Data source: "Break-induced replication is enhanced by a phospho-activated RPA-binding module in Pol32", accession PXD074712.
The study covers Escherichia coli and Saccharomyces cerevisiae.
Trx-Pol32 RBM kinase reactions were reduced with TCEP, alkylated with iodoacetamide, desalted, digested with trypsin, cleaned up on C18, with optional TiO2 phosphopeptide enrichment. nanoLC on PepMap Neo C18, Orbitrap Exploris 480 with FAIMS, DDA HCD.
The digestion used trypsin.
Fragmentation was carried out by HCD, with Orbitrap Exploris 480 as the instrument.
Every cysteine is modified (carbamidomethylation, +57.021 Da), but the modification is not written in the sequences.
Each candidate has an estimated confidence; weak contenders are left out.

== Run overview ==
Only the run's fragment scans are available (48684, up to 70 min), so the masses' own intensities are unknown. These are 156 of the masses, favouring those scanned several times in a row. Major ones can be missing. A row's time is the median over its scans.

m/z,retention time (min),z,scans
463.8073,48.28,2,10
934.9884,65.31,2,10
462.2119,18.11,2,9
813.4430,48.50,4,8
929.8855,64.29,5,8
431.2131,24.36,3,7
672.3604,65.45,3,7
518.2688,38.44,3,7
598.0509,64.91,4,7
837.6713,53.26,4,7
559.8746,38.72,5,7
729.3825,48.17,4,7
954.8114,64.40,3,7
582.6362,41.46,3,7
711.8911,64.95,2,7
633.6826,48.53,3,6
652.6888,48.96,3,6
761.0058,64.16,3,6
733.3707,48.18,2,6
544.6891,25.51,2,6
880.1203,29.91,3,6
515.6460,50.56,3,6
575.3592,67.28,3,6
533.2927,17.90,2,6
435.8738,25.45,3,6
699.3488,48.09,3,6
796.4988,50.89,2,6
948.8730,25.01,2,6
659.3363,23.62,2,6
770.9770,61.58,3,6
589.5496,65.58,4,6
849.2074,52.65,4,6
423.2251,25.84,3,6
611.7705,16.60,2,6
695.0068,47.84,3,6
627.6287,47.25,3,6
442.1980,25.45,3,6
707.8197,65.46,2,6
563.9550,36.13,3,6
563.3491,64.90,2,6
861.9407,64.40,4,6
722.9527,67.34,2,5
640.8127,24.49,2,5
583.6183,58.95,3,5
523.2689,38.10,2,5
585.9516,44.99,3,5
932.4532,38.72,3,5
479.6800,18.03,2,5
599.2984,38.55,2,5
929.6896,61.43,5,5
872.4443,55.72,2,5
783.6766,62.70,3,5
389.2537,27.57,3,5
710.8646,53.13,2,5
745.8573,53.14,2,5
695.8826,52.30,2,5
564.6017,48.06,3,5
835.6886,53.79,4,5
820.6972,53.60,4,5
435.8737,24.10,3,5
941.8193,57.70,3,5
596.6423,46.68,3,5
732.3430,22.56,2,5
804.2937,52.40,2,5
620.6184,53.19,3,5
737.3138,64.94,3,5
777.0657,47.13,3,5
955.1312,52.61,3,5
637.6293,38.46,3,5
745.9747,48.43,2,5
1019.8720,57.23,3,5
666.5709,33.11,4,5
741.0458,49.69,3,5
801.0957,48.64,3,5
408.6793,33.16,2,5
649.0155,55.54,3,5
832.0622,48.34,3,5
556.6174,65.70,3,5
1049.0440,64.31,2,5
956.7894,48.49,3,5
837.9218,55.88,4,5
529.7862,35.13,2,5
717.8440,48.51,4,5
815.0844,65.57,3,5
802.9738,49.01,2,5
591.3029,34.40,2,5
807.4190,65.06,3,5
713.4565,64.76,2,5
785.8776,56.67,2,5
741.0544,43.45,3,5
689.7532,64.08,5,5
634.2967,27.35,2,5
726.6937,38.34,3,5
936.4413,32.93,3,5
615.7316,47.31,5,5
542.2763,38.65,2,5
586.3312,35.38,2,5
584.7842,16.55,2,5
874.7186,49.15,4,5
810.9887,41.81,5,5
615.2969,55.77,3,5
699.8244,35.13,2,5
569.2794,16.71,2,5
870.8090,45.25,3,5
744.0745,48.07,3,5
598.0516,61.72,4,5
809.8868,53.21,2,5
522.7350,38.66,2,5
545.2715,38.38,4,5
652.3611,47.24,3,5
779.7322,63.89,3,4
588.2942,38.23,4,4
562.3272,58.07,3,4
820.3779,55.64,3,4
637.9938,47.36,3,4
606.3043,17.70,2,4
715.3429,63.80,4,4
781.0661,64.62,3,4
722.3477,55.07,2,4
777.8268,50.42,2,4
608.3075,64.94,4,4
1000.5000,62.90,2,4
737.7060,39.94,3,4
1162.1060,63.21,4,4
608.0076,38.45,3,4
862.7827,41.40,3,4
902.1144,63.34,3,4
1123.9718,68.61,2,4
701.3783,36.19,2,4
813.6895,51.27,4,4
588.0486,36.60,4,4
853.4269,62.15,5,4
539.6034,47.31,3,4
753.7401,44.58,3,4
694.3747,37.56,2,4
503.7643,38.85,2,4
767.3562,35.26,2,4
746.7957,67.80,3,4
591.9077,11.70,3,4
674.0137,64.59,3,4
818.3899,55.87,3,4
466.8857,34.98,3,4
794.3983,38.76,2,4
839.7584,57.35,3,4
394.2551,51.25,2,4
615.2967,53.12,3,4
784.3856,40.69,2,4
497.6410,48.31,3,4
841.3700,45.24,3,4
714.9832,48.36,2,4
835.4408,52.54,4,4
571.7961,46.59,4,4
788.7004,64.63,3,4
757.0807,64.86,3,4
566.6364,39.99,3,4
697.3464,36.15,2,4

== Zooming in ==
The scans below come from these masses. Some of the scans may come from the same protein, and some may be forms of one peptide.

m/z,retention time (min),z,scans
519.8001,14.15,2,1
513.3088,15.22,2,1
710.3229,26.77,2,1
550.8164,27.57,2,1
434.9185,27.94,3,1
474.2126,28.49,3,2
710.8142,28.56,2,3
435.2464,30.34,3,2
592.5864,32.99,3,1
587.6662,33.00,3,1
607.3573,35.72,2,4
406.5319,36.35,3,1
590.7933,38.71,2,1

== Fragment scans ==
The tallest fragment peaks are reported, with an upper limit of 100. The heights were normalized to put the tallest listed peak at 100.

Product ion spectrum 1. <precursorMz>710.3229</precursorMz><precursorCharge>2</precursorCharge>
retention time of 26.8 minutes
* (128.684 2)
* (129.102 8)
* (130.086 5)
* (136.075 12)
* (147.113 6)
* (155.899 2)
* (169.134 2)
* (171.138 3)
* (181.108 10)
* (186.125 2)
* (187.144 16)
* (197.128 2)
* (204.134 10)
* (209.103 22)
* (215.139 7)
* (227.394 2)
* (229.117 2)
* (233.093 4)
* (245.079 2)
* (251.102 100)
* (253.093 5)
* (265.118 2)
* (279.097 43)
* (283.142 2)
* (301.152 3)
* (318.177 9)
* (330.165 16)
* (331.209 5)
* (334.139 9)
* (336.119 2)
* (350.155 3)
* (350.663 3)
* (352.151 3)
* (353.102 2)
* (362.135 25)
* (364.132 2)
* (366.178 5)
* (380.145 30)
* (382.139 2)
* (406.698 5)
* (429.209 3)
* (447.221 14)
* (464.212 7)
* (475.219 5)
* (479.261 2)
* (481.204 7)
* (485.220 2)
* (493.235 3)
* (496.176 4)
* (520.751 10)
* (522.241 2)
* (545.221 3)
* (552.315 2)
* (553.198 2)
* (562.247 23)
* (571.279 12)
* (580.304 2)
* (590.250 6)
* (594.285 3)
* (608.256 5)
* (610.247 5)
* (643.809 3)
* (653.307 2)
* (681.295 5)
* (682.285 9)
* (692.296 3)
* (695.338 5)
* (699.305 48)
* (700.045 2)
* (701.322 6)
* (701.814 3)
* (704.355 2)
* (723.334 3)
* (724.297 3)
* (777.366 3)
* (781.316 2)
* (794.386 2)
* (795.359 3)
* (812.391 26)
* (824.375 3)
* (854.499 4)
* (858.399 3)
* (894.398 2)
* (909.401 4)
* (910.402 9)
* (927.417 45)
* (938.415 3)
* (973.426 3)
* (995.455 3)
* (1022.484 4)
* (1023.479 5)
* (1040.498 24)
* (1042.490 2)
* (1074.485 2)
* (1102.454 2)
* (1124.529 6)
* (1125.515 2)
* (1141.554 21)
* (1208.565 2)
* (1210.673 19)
Proposed peptides:
  DYTLDIHDENGK	confident
Source protein: Aerobic glycerol-3-phosphate dehydrogenase (glpD, P13035)
What each peak is: 251.102 a2, 699.305 y6, 927.417 y8, 279.097 b2, 380.145 b3, 812.391 y7, 362.135 b3-H2O, 1040.498 y9, 562.247 y5, 1141.554 y10, 187.144 TL-CO internal, 330.165 TLD internal, 447.221 y4, 136.075 imm Y, 571.279 y10++, 204.134 y2, 520.751 y9++, 682.285 y6-NH3, 318.177 y3, 129.102 y1-H2O, 464.212 y8++, 481.204 DIHD internal, 215.139 TL internal, 1124.529 y10-NH3, 147.113 y1, 701.322 precursor-H2O++, 590.250 b5-H2O, 1023.479 y9-NH3, 253.093 HD internal, 608.256 b5, 681.295 y6-H2O, 406.698 y7++, 366.178 DIH internal, 130.086 y1-NH3, 475.219 b4-H2O, 909.401 y8-H2O, 1022.484 y9-H2O, 496.176 HDEN internal, 429.209 y4-H2O, 701.814 precursor-NH3++, 973.426 b8, 350.155 y6++, 545.221 y5-NH3, 493.235 b4, 795.359 y7-NH3, 858.399 b7, 301.152 y3-NH3, 643.809 y11-H2O++, 352.151 a3, 794.386 y7-H2O, 265.118 YT internal, 186.125 y2-H2O, 229.117 LD internal, 197.128 TL-H2O internal, 479.261 LDIH internal, 245.079 DE internal

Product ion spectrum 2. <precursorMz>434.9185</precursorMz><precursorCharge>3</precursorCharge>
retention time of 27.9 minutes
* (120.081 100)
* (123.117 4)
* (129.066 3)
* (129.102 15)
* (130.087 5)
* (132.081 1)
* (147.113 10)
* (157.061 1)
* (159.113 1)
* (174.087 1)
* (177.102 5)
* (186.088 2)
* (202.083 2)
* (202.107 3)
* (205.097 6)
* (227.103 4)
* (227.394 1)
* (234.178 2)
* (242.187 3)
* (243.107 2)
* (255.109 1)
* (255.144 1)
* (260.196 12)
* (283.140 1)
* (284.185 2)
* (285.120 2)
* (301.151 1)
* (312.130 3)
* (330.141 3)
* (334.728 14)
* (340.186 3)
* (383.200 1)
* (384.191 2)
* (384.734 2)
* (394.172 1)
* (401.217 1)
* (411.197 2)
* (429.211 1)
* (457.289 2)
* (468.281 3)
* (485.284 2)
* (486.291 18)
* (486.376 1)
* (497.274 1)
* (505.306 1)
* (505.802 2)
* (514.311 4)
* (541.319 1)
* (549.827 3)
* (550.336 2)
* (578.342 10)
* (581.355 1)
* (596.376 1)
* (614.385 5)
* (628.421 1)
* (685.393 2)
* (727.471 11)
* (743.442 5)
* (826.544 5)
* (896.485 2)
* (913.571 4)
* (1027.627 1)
Proposed peptides:
  FGANSVLKPEIK	confident
Source protein: Aerobic glycerol-3-phosphate dehydrogenase (glpD, P13035)
What each peak is: 120.081 imm F, 486.291 y4, 129.102 y1-H2O, 260.196 y2, 727.471 y6, 578.342 y11++, 147.113 y1, 205.097 b2, 614.385 y5, 826.544 y7, 130.087 y1-NH3, 177.102 a2, 913.571 y8, 227.103 PE internal, 514.311 y9++, 242.187 y2-H2O, 340.186 PEI internal, 129.066 GA internal, 330.141 GANS internal, 468.281 y4-H2O, 549.827 y10++, 505.802 y9-NH3++, 202.083 NS internal, 186.088 AN internal, 243.107 GAN internal, 457.289 y8++, 541.319 y10-NH3++, 301.151 NSV internal, 174.087 NS-CO internal, 596.376 y5-H2O, 505.306 y9-H2O++, 283.140 NSV-H2O internal

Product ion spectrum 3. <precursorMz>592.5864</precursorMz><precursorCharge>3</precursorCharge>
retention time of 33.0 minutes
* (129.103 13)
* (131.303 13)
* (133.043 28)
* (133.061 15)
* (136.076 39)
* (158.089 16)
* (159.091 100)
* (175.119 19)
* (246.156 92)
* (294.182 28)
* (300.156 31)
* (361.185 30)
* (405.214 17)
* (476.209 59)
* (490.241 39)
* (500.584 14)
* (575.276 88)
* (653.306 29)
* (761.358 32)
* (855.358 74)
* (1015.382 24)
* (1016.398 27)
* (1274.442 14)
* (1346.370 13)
Proposed peptides:
  RGFEYSDCWVDDAR	confident
Source protein: Aerobic glycerol-3-phosphate dehydrogenase (glpD, P13035)
What each peak is: 159.091 imm W, 246.156 y2, 575.276 y5, 855.358 b7, 476.209 y4, 136.076 imm Y, 490.241 b4, 761.358 y6, 361.185 y3, 653.306 b5, 133.043 imm C(cam), 1015.382 b8, 175.119 y1

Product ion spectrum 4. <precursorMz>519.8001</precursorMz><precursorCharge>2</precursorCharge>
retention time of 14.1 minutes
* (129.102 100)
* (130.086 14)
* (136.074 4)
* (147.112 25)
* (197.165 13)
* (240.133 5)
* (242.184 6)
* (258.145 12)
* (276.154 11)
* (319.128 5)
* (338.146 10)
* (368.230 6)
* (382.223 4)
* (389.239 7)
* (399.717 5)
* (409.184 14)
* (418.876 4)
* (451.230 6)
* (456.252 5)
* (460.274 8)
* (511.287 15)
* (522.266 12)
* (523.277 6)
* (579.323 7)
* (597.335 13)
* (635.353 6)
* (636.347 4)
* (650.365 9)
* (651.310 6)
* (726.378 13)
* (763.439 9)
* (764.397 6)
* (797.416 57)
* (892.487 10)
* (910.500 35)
Proposed peptides:
  KLAEHALEK	confident
Source protein: Aerobic glycerol-3-phosphate dehydrogenase (glpD, P13035)
What each peak is: 129.102 y1-H2O, 797.416 y7, 910.500 y8, 147.112 y1, 511.287 precursor-NH3++, 130.086 y1-NH3, 409.184 AEHA internal, 597.335 y5, 726.378 y6, 258.145 y2-H2O, 276.154 y2, 892.487 b8, 338.146 AEH internal, 650.365 b6, 763.439 b7, 460.274 y4, 579.323 b5, 389.239 y3, 451.230 LAEH internal, 242.184 b2, 382.223 b7++

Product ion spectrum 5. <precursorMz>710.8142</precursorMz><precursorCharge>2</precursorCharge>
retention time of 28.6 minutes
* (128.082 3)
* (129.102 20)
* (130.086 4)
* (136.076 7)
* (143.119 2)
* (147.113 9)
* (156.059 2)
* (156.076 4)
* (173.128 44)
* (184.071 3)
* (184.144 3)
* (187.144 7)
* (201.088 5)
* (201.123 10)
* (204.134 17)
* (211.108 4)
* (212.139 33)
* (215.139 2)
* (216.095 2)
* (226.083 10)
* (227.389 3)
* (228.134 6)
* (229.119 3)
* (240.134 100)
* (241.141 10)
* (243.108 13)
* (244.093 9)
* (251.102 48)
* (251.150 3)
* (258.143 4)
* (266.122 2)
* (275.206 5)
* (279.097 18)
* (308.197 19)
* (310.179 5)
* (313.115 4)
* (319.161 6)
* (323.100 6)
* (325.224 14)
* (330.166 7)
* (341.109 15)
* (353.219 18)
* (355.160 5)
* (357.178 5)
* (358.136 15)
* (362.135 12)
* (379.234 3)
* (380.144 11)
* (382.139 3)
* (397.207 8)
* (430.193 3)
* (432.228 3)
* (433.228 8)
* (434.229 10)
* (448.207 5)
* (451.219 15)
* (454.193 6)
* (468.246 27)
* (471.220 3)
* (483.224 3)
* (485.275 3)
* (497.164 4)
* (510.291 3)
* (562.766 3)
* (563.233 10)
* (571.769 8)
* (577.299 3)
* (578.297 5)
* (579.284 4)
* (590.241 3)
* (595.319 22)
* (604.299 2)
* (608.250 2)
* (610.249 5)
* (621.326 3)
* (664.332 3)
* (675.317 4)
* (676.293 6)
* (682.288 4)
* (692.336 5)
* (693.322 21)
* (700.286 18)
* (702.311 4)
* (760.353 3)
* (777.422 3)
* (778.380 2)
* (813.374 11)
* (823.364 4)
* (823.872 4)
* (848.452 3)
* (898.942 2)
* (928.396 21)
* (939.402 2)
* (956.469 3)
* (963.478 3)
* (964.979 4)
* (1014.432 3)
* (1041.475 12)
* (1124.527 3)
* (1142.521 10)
Relative to scan 1, the neutral mass is about 0.98 Da heavier. Recurring here: scan 1's b2, b3, b5, y1 and y2. Moved by the same mass: that scan's y3 to 319.161, y4 to 448.207, y5 to 563.233, y6 to 700.286, y7 to 813.374.
Proposed peptides:
  DYTLDIHDEN(deam)GK	confident
Source protein: Aerobic glycerol-3-phosphate dehydrogenase (glpD, P13035)
What each peak is: 251.102 a2, 928.396 y8, 129.102 y1-H2O, 700.286 y6, 279.097 b2, 204.134 y2, 362.135 b3-H2O, 1041.475 y9, 380.144 b3, 813.374 y7, 1142.521 y10, 563.233 y5, 147.113 y1, 571.769 y10++, 136.076 imm Y, 330.166 TLD internal, 319.161 y3, 448.207 y4, 497.164 HDEN(deam) internal, 702.311 precursor-NH3++, 130.086 y1-NH3, 682.288 y6-H2O, 562.766 y10-H2O++, 1124.527 y10-H2O, 590.241 b5-H2O, 430.193 y4-H2O, 608.250 b5

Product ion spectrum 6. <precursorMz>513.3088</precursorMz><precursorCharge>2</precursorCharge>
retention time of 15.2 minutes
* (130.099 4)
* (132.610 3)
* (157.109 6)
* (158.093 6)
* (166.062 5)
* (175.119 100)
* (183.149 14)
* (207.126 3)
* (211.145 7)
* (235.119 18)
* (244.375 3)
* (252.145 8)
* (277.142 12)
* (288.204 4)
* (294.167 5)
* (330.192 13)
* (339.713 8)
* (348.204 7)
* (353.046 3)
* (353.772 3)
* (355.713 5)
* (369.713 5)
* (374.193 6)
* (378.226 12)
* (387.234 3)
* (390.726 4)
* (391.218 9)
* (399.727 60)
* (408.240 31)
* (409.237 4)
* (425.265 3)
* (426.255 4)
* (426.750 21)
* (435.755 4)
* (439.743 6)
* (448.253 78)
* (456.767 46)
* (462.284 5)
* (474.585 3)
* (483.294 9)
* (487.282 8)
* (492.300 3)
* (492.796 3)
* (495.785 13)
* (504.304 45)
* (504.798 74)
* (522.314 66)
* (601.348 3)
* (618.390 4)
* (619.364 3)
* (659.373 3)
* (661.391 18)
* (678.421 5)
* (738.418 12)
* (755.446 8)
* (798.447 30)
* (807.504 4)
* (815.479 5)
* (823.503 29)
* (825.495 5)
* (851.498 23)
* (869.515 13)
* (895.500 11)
Proposed peptides:
  LPHRPHLR	confident
Source protein: Aerobic glycerol-3-phosphate dehydrogenase (glpD, P13035)
What each peak is: 175.119 y1, 448.253 y7-NH3++, 504.798 precursor-NH3++, 522.314 y4, 399.727 y6-NH3++, 456.767 y7++, 504.304 b4, 408.240 y6++, 798.447 y6-NH3, 823.503 a7, 851.498 b7, 661.391 y5-NH3, 235.119 PH internal, 183.149 a2, 330.192 b3-H2O, 738.418 b6, 895.500 y7-NH3, 391.218 PHR internal, 487.282 b4-NH3, 339.713 y5++, 348.204 b3, 211.145 b2, 157.109 y1-H2O, 158.093 y1-NH3, 369.713 b6++, 678.421 y5, 815.479 y6, 294.167 HR internal, 288.204 y2, 426.255 b7++, 425.265 y3, 207.126 PH-CO internal, 601.348 b5

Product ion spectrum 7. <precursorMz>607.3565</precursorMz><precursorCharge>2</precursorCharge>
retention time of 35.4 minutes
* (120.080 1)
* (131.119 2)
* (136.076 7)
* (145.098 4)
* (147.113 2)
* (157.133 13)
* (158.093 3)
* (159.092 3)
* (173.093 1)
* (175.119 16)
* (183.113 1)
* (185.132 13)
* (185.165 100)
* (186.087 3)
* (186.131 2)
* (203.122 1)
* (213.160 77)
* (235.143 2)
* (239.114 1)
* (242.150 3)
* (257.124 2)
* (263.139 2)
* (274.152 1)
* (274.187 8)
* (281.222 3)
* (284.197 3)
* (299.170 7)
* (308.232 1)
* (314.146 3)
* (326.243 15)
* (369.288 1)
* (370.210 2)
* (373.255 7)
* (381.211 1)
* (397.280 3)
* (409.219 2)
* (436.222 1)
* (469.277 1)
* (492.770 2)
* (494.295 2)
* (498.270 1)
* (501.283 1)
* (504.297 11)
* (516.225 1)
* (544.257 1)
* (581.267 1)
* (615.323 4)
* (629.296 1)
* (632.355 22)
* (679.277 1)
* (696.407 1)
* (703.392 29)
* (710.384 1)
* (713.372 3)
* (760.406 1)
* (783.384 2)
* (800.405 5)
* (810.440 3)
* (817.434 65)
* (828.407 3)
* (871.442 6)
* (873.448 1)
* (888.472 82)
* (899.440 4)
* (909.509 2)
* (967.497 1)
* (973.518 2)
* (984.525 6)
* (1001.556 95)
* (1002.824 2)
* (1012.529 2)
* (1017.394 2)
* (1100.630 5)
Proposed peptides:
  LVLANAQMVVR	confident
Source protein: Aerobic glycerol-3-phosphate dehydrogenase (glpD, P13035)
What each peak is: 185.165 a2, 1001.556 y9, 888.472 y8, 213.160 b2, 817.434 y7, 703.392 y6, 632.355 y5, 175.119 y1, 326.243 b3, 504.297 y4, 274.187 y2, 373.255 y3, 299.170 LAN internal, 871.442 y8-NH3, 984.525 y9-NH3, 1100.630 y10, 800.405 y7-NH3, 615.323 y5-NH3, 186.087 AN internal, 284.197 VLA internal, 158.093 y1-NH3, 397.280 b4, 314.146 NAQ internal, 494.295 b5-NH3, 370.210 LANA internal, 492.770 y9-NH3++, 257.124 ANA internal, 409.219 y7++, 501.283 y9++, 369.288 a4, 308.232 b3-H2O, 436.222 y8-NH3++

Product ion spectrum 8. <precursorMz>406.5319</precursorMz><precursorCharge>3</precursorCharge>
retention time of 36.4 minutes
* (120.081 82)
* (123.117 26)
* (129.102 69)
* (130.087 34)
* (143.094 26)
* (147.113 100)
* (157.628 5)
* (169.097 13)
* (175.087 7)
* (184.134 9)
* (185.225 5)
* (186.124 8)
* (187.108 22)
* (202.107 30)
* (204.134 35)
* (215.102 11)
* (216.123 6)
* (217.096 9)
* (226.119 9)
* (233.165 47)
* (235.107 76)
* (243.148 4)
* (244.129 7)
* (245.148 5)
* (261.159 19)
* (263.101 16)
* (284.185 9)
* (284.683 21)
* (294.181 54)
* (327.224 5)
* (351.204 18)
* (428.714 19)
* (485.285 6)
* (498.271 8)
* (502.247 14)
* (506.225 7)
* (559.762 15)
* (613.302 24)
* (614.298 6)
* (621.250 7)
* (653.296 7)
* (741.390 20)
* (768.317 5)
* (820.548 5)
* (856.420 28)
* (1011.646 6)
Proposed peptides:
  VDFDKDFFGK	confident
Source protein: Asparagine--tRNA ligase (asnS, P0A8M0)
What each peak is: 147.113 y1, 120.081 imm F, 235.107 DF-CO internal, 129.102 y1-H2O, 204.134 y2, 130.087 y1-NH3, 856.420 y7, 613.302 y5, 187.108 a2, 741.390 y6, 428.714 y7++, 351.204 y3, 263.101 DF internal, 559.762 y9++, 502.247 y8++, 215.102 b2, 498.271 y4, 186.124 y2-H2O, 506.225 DFDK internal, 244.129 DK internal

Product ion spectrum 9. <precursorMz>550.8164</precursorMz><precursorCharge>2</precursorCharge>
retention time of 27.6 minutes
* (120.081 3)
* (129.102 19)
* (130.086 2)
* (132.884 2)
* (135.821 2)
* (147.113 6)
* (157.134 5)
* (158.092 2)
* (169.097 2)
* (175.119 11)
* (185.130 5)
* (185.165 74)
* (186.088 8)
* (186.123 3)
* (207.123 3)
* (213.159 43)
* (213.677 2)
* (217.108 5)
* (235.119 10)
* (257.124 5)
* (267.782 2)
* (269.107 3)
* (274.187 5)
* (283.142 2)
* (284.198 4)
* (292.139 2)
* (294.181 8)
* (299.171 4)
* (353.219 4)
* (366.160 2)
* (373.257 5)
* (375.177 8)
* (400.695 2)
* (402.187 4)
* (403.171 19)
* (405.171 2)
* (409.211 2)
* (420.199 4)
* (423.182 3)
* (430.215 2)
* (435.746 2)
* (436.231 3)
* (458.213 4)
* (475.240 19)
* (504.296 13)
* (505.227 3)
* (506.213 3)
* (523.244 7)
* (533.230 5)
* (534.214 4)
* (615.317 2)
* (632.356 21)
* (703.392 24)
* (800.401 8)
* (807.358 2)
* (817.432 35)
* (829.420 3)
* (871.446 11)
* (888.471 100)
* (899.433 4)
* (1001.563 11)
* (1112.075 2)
Relative to scan 7, this peptide measures about 113.08 Da lighter. The peaks in common include that scan's y2, y3, y4, y5, y6, y7, y8 and y9. Shifted by that mass: that scan's b3 to 213.159 (b2 here), b4 to 284.198 (b3 here).
Proposed peptides:
  VLANAQMVVR	confident
Source protein: Aerobic glycerol-3-phosphate dehydrogenase (glpD, P13035)
What each peak is: 888.471 y8, 185.165 a2, 213.159 b2, 817.432 y7, 703.392 y6, 632.356 y5, 504.296 y4, 1001.563 y9, 871.446 y8-NH3, 175.119 y1, 186.088 AN internal, 800.401 y7-NH3, 373.257 y3, 157.134 LA-CO internal, 185.130 LA internal, 257.124 ANA internal, 274.187 y2, 299.171 LAN internal, 284.198 b3, 436.231 y8-NH3++, 158.092 y1-NH3, 430.215 AQMV internal

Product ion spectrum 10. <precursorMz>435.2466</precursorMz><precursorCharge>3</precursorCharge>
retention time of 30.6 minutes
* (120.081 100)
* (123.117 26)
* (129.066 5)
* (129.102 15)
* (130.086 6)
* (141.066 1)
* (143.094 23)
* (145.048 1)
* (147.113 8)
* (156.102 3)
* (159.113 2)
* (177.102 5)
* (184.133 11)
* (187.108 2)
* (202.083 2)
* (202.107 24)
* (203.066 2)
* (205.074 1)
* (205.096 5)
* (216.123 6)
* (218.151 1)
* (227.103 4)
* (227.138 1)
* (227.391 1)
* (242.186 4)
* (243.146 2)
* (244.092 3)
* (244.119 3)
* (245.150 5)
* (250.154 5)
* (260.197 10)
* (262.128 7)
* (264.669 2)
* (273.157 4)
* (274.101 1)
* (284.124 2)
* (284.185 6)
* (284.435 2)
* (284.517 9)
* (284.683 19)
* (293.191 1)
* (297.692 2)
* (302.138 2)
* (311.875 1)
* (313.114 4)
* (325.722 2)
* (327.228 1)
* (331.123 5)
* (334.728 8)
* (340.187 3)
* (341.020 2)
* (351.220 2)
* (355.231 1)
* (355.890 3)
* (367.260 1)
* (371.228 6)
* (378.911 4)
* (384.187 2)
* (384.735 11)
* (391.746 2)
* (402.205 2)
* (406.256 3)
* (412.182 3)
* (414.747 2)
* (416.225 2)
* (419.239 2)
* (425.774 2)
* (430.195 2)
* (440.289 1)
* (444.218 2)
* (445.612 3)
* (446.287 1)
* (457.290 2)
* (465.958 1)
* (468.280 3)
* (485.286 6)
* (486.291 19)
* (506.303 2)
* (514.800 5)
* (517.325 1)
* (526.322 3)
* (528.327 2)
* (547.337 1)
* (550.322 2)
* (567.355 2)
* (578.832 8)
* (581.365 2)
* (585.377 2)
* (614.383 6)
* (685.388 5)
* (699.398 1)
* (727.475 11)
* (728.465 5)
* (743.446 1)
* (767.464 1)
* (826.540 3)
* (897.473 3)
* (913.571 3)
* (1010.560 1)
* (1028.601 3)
Relative to scan 2, the neutral mass is about 0.98 Da heavier. Shared peaks include scan 2's y1, y2, y4, y5, y6, y7, y8 and y8++. Moved by the same mass, divided by the ion's charge: that scan's y9++ to 514.800, y10++ to 550.322, y11++ to 578.832.
Proposed peptides:
  FGAN(deam)SVLKPEIK	confident
Source protein: Aerobic glycerol-3-phosphate dehydrogenase (glpD, P13035)
What each peak is: 120.081 imm F, 486.291 y4, 129.102 y1-H2O, 727.475 y6, 260.197 y2, 578.832 y11++, 147.113 y1, 614.383 y5, 130.086 y1-NH3, 371.228 y3-H2O, 514.800 y9++, 205.096 b2, 177.102 a2, 331.123 GAN(deam)S internal, 242.186 y2-H2O, 826.540 y7, 913.571 y8, 244.092 GAN(deam) internal, 1028.601 y9, 340.187 PEI internal, 468.280 y4-H2O, 550.322 y10++, 457.290 y8++, 274.101 AN(deam)S internal, 355.231 y6-H2O++

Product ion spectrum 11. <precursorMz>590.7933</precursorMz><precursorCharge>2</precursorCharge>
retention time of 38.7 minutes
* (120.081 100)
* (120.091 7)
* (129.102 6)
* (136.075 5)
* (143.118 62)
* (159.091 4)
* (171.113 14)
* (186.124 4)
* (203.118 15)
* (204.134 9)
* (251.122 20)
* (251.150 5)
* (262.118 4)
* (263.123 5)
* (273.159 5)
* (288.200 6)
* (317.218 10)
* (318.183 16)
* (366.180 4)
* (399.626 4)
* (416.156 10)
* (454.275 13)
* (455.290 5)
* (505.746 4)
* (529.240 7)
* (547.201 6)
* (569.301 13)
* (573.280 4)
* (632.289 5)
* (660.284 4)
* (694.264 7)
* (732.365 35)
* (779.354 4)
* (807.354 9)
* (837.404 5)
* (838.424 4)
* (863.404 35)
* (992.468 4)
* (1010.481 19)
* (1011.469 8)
Proposed peptides:
  GLFMYDHLGK	confident
Source protein: Aerobic glycerol-3-phosphate dehydrogenase (glpD, P13035)
What each peak is: 120.081 imm F, 143.118 a2, 863.404 y7, 732.365 y6, 1010.481 y8, 318.183 b3, 171.113 b2, 454.275 y4, 569.301 y5, 416.156 YDH internal, 317.218 y3, 204.134 y2, 529.240 YDHL internal, 129.102 y1-H2O, 251.150 HL internal, 136.075 imm Y, 186.124 y2-H2O, 992.468 y8-H2O, 505.746 y8++

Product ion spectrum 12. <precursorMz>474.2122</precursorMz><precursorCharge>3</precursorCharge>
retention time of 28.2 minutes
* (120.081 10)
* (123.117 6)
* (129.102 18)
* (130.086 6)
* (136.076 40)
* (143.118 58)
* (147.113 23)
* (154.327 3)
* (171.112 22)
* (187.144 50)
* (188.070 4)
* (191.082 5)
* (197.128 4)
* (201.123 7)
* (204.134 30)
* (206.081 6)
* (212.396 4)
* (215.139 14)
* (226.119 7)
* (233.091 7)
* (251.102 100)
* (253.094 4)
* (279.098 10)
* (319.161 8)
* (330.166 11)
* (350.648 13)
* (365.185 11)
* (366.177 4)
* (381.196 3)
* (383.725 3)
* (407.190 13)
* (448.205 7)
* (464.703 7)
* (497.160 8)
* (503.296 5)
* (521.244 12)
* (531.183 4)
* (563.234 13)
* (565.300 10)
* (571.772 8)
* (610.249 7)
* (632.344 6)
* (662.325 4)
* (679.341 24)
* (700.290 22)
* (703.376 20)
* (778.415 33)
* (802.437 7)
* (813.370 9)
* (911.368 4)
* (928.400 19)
Same neutral mass as scan 5, in a different charge state and at about the same time. Recurring here: scan 5's y2, y3, y4, y5, y6, y7, y8 and y10++.
Proposed peptides:
  DYTLDIHDEN(deam)GK	confident
Source protein: Aerobic glycerol-3-phosphate dehydrogenase (glpD, P13035)
What each peak is: 251.102 a2, 187.144 TL-CO internal, 136.076 imm Y, 204.134 y2, 147.113 y1, 700.290 y6, 928.400 y8, 129.102 y1-H2O, 215.139 TL internal, 563.234 y5, 350.648 y6++, 407.190 y7++, 521.244 y9++, 330.166 TLD internal, 279.098 b2, 813.370 y7, 497.160 HDEN(deam) internal, 571.772 y10++, 319.161 y3, 448.205 y4, 464.703 y8++, 130.086 y1-NH3, 366.177 DIH internal, 911.368 y8-NH3, 253.094 HD internal, 197.128 TL-H2O internal

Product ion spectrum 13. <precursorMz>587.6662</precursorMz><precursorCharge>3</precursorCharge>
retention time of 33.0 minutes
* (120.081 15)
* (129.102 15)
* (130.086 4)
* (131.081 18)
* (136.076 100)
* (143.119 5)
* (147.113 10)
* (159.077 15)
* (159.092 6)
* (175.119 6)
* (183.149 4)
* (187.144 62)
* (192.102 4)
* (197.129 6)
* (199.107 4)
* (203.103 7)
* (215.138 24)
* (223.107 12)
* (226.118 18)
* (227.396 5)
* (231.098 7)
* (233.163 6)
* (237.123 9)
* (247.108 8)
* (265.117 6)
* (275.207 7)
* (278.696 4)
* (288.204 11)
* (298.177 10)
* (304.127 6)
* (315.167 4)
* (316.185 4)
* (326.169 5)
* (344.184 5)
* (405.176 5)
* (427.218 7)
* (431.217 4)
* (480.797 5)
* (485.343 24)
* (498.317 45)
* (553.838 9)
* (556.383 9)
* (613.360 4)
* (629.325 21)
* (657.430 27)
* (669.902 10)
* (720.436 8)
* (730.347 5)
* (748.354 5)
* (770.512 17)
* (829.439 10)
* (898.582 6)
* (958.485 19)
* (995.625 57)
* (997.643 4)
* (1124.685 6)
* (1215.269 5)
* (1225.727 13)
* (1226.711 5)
Proposed peptides:
  ASYTLTEPQLTAPLKK	confident
Source protein: D-alanyl-D-alanine carboxypeptidase DacC (dacC, P08506)
What each peak is: 136.076 imm Y, 995.625 y9, 498.317 y9++, 657.430 y6, 485.343 y4, 131.081 a2, 226.118 PQ internal, 770.512 y7, 129.102 y1-H2O, 159.077 b2, 1225.727 y11, 669.902 y12++, 147.113 y1, 298.177 TLT-H2O internal, 556.383 y5, 553.838 y10-H2O++, 237.123 YT-CO internal, 720.436 y13++, 247.108 YT-H2O internal, 231.098 TE internal, 275.207 y2, 203.103 TE-CO internal, 265.117 YT internal, 1124.685 y10, 898.582 y8, 304.127 b3-H2O, 748.354 b7-H2O, 405.176 b4-H2O, 613.360 y11++, 130.086 y1-NH3, 316.185 TLT internal, 278.696 y5++
Likely interfering peptide: TIESLPEDLR (2+, m/z 586.81): 175.119 y1, 215.138 b2, 288.204 y2, 344.184 b3, 431.217 b4, 629.325 y5, 829.439 y7, 958.485 y8

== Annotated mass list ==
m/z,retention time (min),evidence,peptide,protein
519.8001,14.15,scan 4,KLAEHALEK,glpD
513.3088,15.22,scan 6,LPHRPHLR,glpD
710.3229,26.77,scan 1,DYTLDIHDENGK,glpD
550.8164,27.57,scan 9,VLANAQMVVR,glpD
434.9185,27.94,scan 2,FGANSVLKPEIK,glpD
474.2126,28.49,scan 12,DYTLDIHDEN(deam)GK,glpD
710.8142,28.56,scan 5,DYTLDIHDEN(deam)GK,glpD
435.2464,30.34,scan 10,FGAN(deam)SVLKPEIK,glpD
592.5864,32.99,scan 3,RGFEYSDCWVDDAR,glpD
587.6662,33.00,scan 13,ASYTLTEPQLTAPLKK,dacC
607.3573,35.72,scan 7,LVLANAQMVVR,glpD
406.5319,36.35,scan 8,VDFDKDFFGK,asnS
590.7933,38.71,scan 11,GLFMYDHLGK,glpD

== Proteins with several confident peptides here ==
- Scans 1, 2, 3, 4, 5, 6, 7, 9, 10, 11 and 12: 8 peptides of Aerobic glycerol-3-phosphate dehydrogenase (glpD, P13035). These scans cover residues 89-96, 104-113, 125-161, 333-344 and 360-368 of its 501 residues.